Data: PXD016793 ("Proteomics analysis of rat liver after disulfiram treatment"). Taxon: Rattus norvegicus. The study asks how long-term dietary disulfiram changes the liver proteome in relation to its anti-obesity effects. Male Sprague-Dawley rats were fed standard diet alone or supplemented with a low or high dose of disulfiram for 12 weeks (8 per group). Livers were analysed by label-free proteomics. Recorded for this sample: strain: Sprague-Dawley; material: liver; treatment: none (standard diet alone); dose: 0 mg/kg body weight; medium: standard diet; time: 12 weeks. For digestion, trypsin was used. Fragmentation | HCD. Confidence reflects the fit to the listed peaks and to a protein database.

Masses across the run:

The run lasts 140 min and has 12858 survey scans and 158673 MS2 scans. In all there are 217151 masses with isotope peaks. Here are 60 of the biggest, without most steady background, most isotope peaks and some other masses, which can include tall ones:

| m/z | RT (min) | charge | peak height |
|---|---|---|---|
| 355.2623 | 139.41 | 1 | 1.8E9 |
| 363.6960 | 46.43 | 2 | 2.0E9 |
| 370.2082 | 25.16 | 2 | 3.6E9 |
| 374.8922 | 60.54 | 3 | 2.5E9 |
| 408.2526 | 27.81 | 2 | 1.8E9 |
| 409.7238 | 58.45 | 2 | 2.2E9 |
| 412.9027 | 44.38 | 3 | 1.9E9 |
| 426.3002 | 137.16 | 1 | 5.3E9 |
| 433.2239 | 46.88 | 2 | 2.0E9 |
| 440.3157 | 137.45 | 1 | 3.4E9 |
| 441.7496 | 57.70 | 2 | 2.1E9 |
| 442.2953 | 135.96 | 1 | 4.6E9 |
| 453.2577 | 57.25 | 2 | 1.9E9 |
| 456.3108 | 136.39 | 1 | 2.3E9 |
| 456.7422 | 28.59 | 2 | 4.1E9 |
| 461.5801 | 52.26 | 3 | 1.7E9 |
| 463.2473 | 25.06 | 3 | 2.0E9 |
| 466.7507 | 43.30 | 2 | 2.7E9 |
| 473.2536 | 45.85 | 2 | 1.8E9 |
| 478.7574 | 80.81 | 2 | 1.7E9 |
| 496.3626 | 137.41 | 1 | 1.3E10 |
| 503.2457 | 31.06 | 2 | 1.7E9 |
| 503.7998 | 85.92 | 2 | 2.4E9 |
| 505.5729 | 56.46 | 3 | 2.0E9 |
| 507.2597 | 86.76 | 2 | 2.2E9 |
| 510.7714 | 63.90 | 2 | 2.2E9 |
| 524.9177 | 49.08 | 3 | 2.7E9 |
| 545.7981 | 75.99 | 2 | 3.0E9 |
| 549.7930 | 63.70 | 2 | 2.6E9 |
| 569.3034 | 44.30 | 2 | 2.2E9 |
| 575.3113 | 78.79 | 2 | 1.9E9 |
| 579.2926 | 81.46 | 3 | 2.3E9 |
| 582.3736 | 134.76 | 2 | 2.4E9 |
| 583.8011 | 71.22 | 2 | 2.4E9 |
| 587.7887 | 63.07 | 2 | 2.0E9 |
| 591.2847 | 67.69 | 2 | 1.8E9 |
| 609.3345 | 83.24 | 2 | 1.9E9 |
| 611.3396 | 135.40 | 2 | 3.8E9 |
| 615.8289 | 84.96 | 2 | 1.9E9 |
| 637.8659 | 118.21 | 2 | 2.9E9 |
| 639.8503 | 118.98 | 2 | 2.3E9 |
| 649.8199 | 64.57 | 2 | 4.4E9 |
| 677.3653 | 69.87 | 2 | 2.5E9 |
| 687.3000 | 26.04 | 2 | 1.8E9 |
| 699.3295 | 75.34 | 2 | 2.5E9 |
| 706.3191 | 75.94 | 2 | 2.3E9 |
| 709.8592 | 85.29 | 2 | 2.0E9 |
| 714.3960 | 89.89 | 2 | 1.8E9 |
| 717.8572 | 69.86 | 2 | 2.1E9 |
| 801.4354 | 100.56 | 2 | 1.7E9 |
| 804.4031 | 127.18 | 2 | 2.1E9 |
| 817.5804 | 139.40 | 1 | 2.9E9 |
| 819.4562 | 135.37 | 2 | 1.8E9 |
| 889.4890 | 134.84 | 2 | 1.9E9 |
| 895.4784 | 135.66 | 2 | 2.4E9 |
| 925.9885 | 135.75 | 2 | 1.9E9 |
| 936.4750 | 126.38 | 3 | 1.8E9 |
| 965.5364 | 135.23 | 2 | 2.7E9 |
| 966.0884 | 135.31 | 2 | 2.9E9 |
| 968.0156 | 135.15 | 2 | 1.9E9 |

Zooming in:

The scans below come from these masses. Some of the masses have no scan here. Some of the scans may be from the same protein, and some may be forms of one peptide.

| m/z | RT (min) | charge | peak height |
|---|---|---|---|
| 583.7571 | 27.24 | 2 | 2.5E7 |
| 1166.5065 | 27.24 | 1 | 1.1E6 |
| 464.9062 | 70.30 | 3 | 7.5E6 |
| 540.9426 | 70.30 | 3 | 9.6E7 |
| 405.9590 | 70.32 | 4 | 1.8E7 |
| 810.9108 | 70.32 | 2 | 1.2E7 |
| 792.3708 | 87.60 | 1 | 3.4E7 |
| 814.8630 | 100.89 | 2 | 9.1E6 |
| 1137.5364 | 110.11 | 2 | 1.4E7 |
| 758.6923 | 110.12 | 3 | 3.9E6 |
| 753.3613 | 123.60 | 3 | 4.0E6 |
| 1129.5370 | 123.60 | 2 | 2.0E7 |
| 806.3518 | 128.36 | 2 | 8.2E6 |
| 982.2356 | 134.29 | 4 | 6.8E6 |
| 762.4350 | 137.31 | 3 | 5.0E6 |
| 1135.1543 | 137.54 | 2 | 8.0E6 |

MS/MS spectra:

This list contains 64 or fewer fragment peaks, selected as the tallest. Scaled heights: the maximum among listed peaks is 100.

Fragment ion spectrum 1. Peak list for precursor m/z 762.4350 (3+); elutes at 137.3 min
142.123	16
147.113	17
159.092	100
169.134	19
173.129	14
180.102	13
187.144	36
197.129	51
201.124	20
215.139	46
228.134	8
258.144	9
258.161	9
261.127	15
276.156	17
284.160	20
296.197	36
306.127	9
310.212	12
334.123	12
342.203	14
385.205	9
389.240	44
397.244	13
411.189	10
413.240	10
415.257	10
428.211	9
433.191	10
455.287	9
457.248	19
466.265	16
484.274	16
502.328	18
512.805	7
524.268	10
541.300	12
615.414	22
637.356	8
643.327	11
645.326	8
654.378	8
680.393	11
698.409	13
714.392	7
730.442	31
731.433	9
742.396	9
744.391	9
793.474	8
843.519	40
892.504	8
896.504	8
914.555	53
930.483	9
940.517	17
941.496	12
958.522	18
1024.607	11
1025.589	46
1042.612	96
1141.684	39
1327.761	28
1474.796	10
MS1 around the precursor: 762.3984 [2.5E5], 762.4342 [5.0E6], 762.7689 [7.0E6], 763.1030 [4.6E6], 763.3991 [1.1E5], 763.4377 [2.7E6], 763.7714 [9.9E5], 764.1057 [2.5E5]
Likeliest peptide: LTVTSPVLM[Oxidation]WVQALDLILEK - 99%
Peak annotations:
ion	m/z
y1	147.113
immonium W	159.092
internal TV-28	173.129
a2	187.144
b2-18	197.129
internal TV	201.124
b2	215.139
internal VQ	228.134
y2-18	258.144
internal LM[Oxidation]	261.127
y2	276.156
internal SPV	284.160
b3-18	296.197
internal M[Oxidation]W-28	306.127
internal PVL	310.212
internal M[Oxidation]W	334.123
internal LDL	342.203
y3	389.240
b4-18	397.244
internal ALDL	413.240
b4	415.257
internal QALD	428.211
internal M[Oxidation]WV	433.191
internal LDLI	455.287
internal PVLM[Oxidation]	457.248
b5-18	484.274
y4	502.328
y9-18^2+	512.805
y5	615.414
internal PVLM[Oxidation]W	643.327
b7-18	680.393
b7	698.409
y6	730.442
internal PVLM[Oxidation]WV	742.396
y7	843.519
y15^2+	892.504
y8	914.555
b9-18	940.517
b9	958.522
y9-18	1024.607
y9-17	1025.589
y9	1042.612
y10	1141.684
y11	1327.761
y12	1474.796

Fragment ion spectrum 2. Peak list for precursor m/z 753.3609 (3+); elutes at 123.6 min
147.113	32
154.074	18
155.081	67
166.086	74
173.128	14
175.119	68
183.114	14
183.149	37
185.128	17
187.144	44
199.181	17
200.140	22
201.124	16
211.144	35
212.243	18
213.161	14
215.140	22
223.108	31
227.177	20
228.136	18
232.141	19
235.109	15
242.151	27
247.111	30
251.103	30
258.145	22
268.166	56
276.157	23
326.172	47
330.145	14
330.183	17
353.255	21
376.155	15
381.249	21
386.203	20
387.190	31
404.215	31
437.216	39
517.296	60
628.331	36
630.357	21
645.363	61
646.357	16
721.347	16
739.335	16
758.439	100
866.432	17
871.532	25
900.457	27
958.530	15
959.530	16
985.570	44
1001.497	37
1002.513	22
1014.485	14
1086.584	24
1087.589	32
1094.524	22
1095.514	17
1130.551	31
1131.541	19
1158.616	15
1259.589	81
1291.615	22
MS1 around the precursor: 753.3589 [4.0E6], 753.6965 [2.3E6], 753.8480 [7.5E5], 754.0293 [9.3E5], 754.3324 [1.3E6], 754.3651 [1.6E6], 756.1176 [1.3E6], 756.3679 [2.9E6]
Likeliest peptide: YSPIDYSDGSGMNLLQIQEK - 99%
Peak annotations:
ion	m/z
y1	147.113
a2	223.108
b2	251.103
y2-18	258.145
y2	276.157
internal PID	326.172
b3-18	330.145
y3-18	386.203
y3-17	387.190
y3	404.215
y4	517.296
y5-17	628.331
y5	645.363
b6	739.335
y6	758.439
y7	871.532
y8	985.570

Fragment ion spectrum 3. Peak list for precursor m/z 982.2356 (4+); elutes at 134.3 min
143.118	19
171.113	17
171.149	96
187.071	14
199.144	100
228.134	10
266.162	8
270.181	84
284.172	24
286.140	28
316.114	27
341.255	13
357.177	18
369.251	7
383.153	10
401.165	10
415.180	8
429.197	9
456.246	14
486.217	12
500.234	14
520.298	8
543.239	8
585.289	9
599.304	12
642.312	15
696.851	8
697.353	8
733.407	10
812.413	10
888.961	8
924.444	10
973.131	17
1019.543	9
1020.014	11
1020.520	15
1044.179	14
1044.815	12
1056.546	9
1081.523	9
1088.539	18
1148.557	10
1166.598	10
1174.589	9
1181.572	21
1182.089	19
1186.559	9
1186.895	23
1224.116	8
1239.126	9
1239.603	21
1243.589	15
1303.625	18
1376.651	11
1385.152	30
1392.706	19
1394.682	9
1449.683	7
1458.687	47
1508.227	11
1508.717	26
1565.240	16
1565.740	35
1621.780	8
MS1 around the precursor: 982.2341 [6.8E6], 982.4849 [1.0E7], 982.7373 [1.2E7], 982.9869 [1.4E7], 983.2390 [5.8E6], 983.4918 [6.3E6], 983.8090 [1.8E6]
Likeliest peptide: VVAVDAELNVFYEDSVHFDRDLPEFGTQGGVHVHK - 99%
Peak annotations:
ion	m/z
internal VA-28	143.118
internal VA	171.113
a2	171.149
internal DA	187.071
b2	199.144
internal LN	228.134
y2-18	266.162
b3	270.181
y2	284.172
internal AVD	286.140
internal DAE	316.114
a4	341.255
internal ELN	357.177
b4	369.251
internal VDAE	415.180
internal DAEL	429.197
internal ELNV	456.246
y4	520.298
y13^2+	696.851
y13^2+ isotope	697.353
y7	733.407
y16^2+	888.961
y10	1019.543
y18^2+	1020.014
y18^2+ isotope	1020.520
y28^3+	1081.523
y19^2+	1088.539
y11	1166.598
y21^2+	1181.572
y31^3+	1186.559
y31^3+ isotope	1186.895
y23^2+	1303.625
y24-17^2+	1376.651
y24^2+	1385.152
y13	1392.706
y25-18^2+	1449.683
y25^2+	1458.687
y26^2+	1508.227
y26^2+ isotope	1508.717
y27^2+	1565.240
y27^2+ isotope	1565.740
y28^2+	1621.780

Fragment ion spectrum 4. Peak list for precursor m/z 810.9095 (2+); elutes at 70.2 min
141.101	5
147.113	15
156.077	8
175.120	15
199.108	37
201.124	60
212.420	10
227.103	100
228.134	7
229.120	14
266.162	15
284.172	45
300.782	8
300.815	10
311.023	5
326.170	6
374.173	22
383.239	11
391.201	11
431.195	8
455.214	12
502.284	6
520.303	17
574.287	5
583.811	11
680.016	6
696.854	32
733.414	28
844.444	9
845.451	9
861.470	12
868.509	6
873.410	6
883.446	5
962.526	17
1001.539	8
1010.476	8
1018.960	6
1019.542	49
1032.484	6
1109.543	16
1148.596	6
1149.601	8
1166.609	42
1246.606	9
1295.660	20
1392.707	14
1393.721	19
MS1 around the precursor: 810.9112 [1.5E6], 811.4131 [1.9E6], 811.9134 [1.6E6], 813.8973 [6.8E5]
Relative to scan 3, the neutral mass is about 2305.11 Da lighter. Shared peaks include scan 3's y2, y4, y7, y10, y11, y13 and y13^2+.
Likeliest peptide: DLPEFGTQGGVHVHK - 99%
Peak annotations:
ion	m/z
y1	147.113
internal PE-28	199.108
a2	201.124
internal PE	227.103
b2	229.120
y2-18	266.162
y2	284.172
b3	326.170
internal PEF	374.173
y3	383.239
internal PEFG	431.195
b4	455.214
y4	520.303
y11^2+	583.811
y13^2+	696.854
y7	733.414
y8-17	844.444
y8-17 isotope	845.451
y8	861.470
y9	962.526
y10-18	1001.539
y10	1019.542
y11-18	1148.596
y11-17	1149.601
y11	1166.609
y12	1295.660
y13	1392.707
y13 isotope	1393.721

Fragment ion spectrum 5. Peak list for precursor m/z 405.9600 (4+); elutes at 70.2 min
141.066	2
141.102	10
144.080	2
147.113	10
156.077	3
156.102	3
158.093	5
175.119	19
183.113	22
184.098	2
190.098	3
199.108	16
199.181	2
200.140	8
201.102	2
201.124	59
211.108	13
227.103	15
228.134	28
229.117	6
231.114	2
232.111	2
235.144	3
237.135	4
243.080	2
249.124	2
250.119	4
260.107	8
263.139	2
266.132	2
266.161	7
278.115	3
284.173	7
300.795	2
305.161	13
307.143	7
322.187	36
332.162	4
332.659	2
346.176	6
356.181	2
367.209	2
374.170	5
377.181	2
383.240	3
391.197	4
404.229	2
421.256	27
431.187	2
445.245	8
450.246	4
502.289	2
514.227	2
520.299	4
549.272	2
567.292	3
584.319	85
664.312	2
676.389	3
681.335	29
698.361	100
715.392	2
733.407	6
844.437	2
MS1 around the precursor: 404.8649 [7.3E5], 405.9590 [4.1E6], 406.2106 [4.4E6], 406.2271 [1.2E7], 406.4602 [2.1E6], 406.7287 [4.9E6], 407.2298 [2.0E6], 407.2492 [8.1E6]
The same neutral mass as scan 4, at another charge and at about the same time. Shared peaks include that scan's b2, y1, y2, y3, y4 and y7.
Likeliest peptide: DLPEFGTQGGVHVHK - 99%
Peak annotations:
ion	m/z
y1	147.113
a2	201.124
b2-18	211.108
b2	229.117
y2-18	266.161
y2	284.173
y7^2+	367.209
y3	383.240
y4-18	502.289
y4	520.299
y6	676.389
y7	733.407
y8-17	844.437

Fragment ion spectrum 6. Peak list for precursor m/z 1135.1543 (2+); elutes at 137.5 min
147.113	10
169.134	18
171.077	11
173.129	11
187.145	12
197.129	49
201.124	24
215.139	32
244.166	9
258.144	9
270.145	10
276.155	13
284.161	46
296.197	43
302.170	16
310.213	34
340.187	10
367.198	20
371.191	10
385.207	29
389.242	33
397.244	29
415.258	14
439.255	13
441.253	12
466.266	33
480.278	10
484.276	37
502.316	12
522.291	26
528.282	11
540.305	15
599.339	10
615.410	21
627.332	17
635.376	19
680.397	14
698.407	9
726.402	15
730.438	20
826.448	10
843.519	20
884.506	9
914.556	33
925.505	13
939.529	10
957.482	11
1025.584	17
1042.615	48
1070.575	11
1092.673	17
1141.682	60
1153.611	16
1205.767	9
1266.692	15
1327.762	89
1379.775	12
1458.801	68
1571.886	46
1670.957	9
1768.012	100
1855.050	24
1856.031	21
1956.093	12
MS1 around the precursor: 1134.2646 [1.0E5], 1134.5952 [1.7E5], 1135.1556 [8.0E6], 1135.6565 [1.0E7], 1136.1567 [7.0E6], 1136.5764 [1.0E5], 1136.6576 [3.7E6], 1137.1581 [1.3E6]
Compared with scan 1, the neutral mass is about 15.99 Da lighter. The peaks in common include that scan's y3, y5, y6, y7, y8, y9, y10 and y11. Moved by the same mass, divided by the ion's charge: that scan's y12 to 1458.801, y15^2+ to 884.506.
Likeliest peptide: LTVTSPVLMWVQALDLILEK - 90%
Peak annotations:
ion	m/z
y1	147.113
internal TV-28	173.129
a2	187.145
b2-18	197.129
internal TV	201.124
b2	215.139
y2-18	258.144
y2	276.155
internal SPV	284.161
b3-18	296.197
internal TVT	302.170
internal PVL	310.213
internal VTSP	385.207
y3	389.242
b4-18	397.244
b4	415.258
internal PVLM	441.253
b5-18	484.276
b6	599.339
y5	615.410
internal PVLMW	627.332
b7-18	680.397
b7	698.407
internal PVLMWV	726.402
y6	730.438
y7	843.519
y15^2+	884.506
y8	914.556
y9-17	1025.584
y9	1042.615
y10	1141.682
y11	1327.762
y12	1458.801
y13	1571.886
y14	1670.957
y15	1768.012
y16	1855.050
y17	1956.093

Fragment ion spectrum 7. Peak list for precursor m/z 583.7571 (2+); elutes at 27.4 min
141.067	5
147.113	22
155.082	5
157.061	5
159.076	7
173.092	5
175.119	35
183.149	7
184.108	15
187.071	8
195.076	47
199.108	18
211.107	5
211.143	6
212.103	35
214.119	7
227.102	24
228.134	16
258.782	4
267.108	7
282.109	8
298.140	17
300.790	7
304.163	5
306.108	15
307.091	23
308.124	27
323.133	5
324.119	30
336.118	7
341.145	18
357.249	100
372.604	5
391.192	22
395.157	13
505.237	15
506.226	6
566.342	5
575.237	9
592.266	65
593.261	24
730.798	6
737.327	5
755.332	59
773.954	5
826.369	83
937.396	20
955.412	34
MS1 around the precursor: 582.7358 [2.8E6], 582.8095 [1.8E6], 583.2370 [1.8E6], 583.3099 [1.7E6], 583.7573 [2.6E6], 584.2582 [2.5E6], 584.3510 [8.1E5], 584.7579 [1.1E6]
Likeliest peptide: NPEAYSNSER - 99%
Peak annotations:
ion	m/z
y1	175.119
a2	184.108
b2-17	195.076
internal PE-28	199.108
b2	212.103
internal PE	227.102
internal PEA	298.140
y2	304.163
b3-18	323.133
b3-17	324.119
b3	341.145
y3	391.192
b4-17	395.157
y4	505.237
y5	592.266
y6-18	737.327
y6	755.332
y7	826.369
y8-18	937.396
y8	955.412

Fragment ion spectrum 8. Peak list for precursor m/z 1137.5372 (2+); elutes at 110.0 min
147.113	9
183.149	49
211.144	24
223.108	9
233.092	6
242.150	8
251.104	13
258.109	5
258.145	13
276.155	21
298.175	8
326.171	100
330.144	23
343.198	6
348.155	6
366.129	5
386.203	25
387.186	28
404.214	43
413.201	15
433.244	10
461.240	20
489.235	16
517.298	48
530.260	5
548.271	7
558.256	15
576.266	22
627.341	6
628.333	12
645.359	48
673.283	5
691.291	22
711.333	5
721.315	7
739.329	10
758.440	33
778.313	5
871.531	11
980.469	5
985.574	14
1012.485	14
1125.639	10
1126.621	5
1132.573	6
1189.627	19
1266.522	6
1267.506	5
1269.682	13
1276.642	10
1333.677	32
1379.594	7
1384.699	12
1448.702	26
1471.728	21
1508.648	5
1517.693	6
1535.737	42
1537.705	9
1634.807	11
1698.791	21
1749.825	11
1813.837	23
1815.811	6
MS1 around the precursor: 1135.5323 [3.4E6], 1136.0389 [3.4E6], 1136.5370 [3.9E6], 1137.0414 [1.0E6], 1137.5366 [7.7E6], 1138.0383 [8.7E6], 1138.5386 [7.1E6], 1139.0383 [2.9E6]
Against scan 2, the neutral mass is about 16.00 Da heavier. Shared peaks include that scan's y1, y2, y3, y4, y5, y6, y7 and y8.
Likeliest peptide: YSPIDYSDGSGM[Oxidation]NLLQIQEK - 99%
Peak annotations:
ion	m/z
y1	147.113
internal PI-28	183.149
internal PI	211.144
a2	223.108
b2-18	233.092
internal LQ	242.150
b2	251.104
internal QE	258.109
y2-18	258.145
y2	276.155
internal SPI	298.175
internal PID	326.171
b3-18	330.144
b3	348.155
internal DYS	366.129
y3-18	386.203
y3-17	387.186
y3	404.214
internal SPID	413.201
a4	433.244
b4	461.240
internal PIDY	489.235
y4	517.298
a5	548.271
b5-18	558.256
b5	576.266
y5-18	627.341
y5-17	628.333
y5	645.359
internal PIDYSD	691.291
a6	711.333
b6-18	721.315
b6	739.329
y6	758.440
y7	871.531
y8	985.574
y18^2+	1012.485
y10	1189.627
y12-64	1269.682
y12	1333.677
y13-64	1384.699
y13	1448.702
y14	1535.737
y15-64	1634.807
y15	1698.791
y16-64	1749.825
y16	1813.837

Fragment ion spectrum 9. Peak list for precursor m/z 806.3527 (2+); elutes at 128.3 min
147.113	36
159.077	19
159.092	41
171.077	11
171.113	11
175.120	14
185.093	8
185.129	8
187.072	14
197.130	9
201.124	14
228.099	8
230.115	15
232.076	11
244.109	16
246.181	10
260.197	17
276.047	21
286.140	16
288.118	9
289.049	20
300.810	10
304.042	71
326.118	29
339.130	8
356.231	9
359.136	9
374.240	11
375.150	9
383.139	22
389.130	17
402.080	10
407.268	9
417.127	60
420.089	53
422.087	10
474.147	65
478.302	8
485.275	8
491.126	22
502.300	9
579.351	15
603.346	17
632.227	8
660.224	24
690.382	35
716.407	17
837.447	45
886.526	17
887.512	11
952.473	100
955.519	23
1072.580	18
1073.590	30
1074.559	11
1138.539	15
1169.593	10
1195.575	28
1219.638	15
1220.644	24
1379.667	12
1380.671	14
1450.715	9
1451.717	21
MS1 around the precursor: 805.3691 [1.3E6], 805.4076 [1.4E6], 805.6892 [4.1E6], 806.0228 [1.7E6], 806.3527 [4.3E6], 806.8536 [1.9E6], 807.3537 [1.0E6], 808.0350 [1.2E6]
Likeliest peptide: C[Pyro-carbamidomethyl]C[Carbamidomethyl]LGWDFSTQQVK - 90%
Peak annotations:
ion	m/z
y1	147.113
immonium W	159.092
internal LG	171.113
internal TQ	230.115
internal GW	244.109
y2	246.181
a2	276.047
b2	304.042
y3-18	356.231
internal GWD	359.136
y3	374.240
a3	389.130
b3	417.127
b4	474.147
y4-17	485.275
y4	502.300
y5	603.346
b5	660.224
y6	690.382
y7	837.447
y8	952.473
y10	1195.575

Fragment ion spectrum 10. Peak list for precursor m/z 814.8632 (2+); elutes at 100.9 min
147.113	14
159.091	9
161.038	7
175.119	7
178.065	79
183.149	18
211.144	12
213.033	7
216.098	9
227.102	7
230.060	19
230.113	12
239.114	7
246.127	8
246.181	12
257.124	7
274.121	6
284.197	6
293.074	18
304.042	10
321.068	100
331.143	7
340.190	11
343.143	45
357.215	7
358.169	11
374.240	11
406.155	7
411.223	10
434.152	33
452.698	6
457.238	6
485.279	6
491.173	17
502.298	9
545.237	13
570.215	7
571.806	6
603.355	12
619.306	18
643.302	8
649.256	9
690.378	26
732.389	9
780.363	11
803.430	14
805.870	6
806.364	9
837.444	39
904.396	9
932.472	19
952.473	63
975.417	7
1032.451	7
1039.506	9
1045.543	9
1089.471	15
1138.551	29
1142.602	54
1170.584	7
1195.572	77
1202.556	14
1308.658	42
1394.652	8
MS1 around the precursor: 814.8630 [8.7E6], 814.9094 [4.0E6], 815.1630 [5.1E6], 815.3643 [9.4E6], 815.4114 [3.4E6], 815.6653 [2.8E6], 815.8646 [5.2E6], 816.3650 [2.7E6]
Relative to scan 9, the neutral mass is about 17.02 Da heavier. Recurring here: that scan's y1, y2, y3, y4, y6, y7, y8 and y10. Moved by the same mass: that scan's b2 to 321.068, b3 to 434.152, b4 to 491.173.
Likeliest peptide: C[Carbamidomethyl]C[Carbamidomethyl]LGWDFSTQQVK - 99%
Peak annotations:
ion	m/z
y1	147.113
immonium W	159.091
internal TQ	230.113
internal C[Carbamidomethyl]L-28	246.127
y2	246.181
internal QQ	257.124
internal C[Carbamidomethyl]L	274.121
a2	293.074
b2	321.068
internal C[Carbamidomethyl]LG	331.143
y3-17	357.215
internal TQQ	358.169
y3	374.240
a3	406.155
b3	434.152
internal TQQV	457.238
b4	491.173
y4	502.298
y6	690.378
y7	837.444
y8	952.473
y9	1138.551
y10	1195.572
y11	1308.658
Likely also present: HTHVQDGEAGGITQQIGATNVPLEAINEQTK (4+), giving b2 239.114, y5 619.306, y6 732.389, y7 803.430, b8 904.396, y8 932.472, b10 1032.451, b11 1089.471, y10 1142.602, b12 1202.556

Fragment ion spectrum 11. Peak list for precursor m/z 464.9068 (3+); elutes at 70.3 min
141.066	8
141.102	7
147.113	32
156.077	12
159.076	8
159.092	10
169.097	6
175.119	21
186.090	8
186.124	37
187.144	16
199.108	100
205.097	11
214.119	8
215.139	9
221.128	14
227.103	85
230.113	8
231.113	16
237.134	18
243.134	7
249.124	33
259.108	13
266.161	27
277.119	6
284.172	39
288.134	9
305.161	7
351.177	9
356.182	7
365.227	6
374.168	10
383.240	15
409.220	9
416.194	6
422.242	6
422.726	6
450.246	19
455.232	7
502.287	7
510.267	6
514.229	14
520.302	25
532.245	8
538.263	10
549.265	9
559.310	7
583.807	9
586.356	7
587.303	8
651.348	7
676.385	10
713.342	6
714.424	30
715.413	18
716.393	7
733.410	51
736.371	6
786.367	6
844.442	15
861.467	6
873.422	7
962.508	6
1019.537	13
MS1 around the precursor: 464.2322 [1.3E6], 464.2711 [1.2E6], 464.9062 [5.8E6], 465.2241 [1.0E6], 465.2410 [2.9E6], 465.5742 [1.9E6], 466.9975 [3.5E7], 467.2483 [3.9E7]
Relative to scan 4, the neutral mass is about 228.11 Da lighter. The two peak together, so the shorter may have broken off the longer in the ion source. Shared peaks include scan 4's y2, y3, y4, y7, y8, y9, y10 and y11^2+. Shifted by that mass: that scan's b4 to 227.103 (b2 here).
Likeliest peptide: PEFGTQGGVHVHK - 99%
Peak annotations:
ion	m/z
internal GT-18	141.066
y1	147.113
internal GT	159.076
a2	199.108
internal FG	205.097
internal GGV	214.119
b2	227.103
internal TQ	230.113
internal VH	237.134
internal EF-28	249.124
internal EF-18	259.108
y2-18	266.161
internal EF	277.119
y2	284.172
internal GGVH	351.177
y3-18	365.227
b3	374.168
y3	383.240
y8-17^2+	422.726
y4-18	502.287
y10^2+	510.267
b5-18	514.229
y4	520.302
b5	532.245
y11^2+	583.807
y6	676.385
y7-17	716.393
y7	733.410
y8-17	844.442
y8	861.467
b9	873.422
y9	962.508
y10	1019.537

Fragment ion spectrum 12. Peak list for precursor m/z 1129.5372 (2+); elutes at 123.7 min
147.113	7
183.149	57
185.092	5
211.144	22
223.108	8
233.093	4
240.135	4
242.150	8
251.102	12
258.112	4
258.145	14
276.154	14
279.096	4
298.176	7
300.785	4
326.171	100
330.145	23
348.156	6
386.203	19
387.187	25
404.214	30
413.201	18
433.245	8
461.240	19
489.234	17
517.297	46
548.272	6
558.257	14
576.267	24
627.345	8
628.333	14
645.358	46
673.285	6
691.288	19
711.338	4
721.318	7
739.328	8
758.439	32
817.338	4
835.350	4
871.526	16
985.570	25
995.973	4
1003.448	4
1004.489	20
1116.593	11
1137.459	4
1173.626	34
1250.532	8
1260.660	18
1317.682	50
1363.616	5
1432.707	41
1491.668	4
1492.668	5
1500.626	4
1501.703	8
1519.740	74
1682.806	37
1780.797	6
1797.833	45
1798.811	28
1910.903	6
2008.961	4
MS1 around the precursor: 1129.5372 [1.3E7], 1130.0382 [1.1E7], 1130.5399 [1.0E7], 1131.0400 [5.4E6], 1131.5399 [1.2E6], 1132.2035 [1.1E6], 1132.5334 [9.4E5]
The same neutral mass as scan 2, at another charge and at about the same time. Recurring here: scan 2's y1, y2, y3, y4, y5, y6, y7 and y8.
Likeliest peptide: YSPIDYSDGSGMNLLQIQEK - 99%
Peak annotations:
ion	m/z
y1	147.113
internal PI-28	183.149
internal SP	185.092
internal PI	211.144
a2	223.108
b2-18	233.093
internal LQ	242.150
b2	251.102
y2-18	258.145
y2	276.154
internal DY	279.096
internal SPI	298.176
internal PID	326.171
b3-18	330.145
b3	348.156
y3-18	386.203
y3-17	387.187
y3	404.214
internal SPID	413.201
a4	433.245
b4	461.240
internal PIDY	489.234
y4	517.297
a5	548.272
b5-18	558.257
b5	576.267
y5-18	627.345
y5-17	628.333
y5	645.358
internal PIDYSD	691.288
a6	711.338
b6-18	721.318
b6	739.328
y6	758.439
y7	871.526
y8	985.570
y18-17^2+	995.973
y18^2+	1004.489
y10	1173.626
y11	1260.660
y12	1317.682
y13	1432.707
b14	1500.626
y14	1519.740
y15	1682.806
y16-17	1780.797
y16	1797.833
y17	1910.903

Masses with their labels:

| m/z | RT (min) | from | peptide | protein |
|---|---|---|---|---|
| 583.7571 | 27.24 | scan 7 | NPEAYSNSER | Xylb |
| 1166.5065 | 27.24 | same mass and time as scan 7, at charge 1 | NPEAYSNSER | Xylb |
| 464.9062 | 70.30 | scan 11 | PEFGTQGGVHVHK | Xylb |
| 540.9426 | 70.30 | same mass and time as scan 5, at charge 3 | DLPEFGTQGGVHVHK | Xylb |
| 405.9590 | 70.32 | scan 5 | DLPEFGTQGGVHVHK | Xylb |
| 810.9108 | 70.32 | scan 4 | DLPEFGTQGGVHVHK | Xylb |
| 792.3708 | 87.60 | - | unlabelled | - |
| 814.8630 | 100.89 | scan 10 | C[Carbamidomethyl]C[Carbamidomethyl]LGWDFSTQQVK | Xylb |
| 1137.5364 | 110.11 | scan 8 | YSPIDYSDGSGM[Oxidation]NLLQIQEK | Xylb |
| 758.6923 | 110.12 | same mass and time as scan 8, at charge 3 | YSPIDYSDGSGM[Oxidation]NLLQIQEK | Xylb |
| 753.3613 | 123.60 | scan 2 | YSPIDYSDGSGMNLLQIQEK | Xylb |
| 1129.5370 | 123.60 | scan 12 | YSPIDYSDGSGMNLLQIQEK | Xylb |
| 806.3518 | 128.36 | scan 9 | C[Pyro-carbamidomethyl]C[Carbamidomethyl]LGWDFSTQQVK | Xylb |
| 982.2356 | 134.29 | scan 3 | VVAVDAELNVFYEDSVHFDRDLPEFGTQGGVHVHK | Xylb |
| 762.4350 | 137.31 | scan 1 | LTVTSPVLM[Oxidation]WVQALDLILEK | Xylb |
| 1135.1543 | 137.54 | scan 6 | LTVTSPVLMWVQALDLILEK | Xylb |

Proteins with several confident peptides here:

- Scans 1, 2, 3, 4, 5, 6, 7, 8, 9, 10, 11 and 12: 7 peptides of Xylulose kinase (Xylb, Q3MIF4). These scans cover residues 9-56, 59-78, 183-192 and 208-227 of its 536 residues.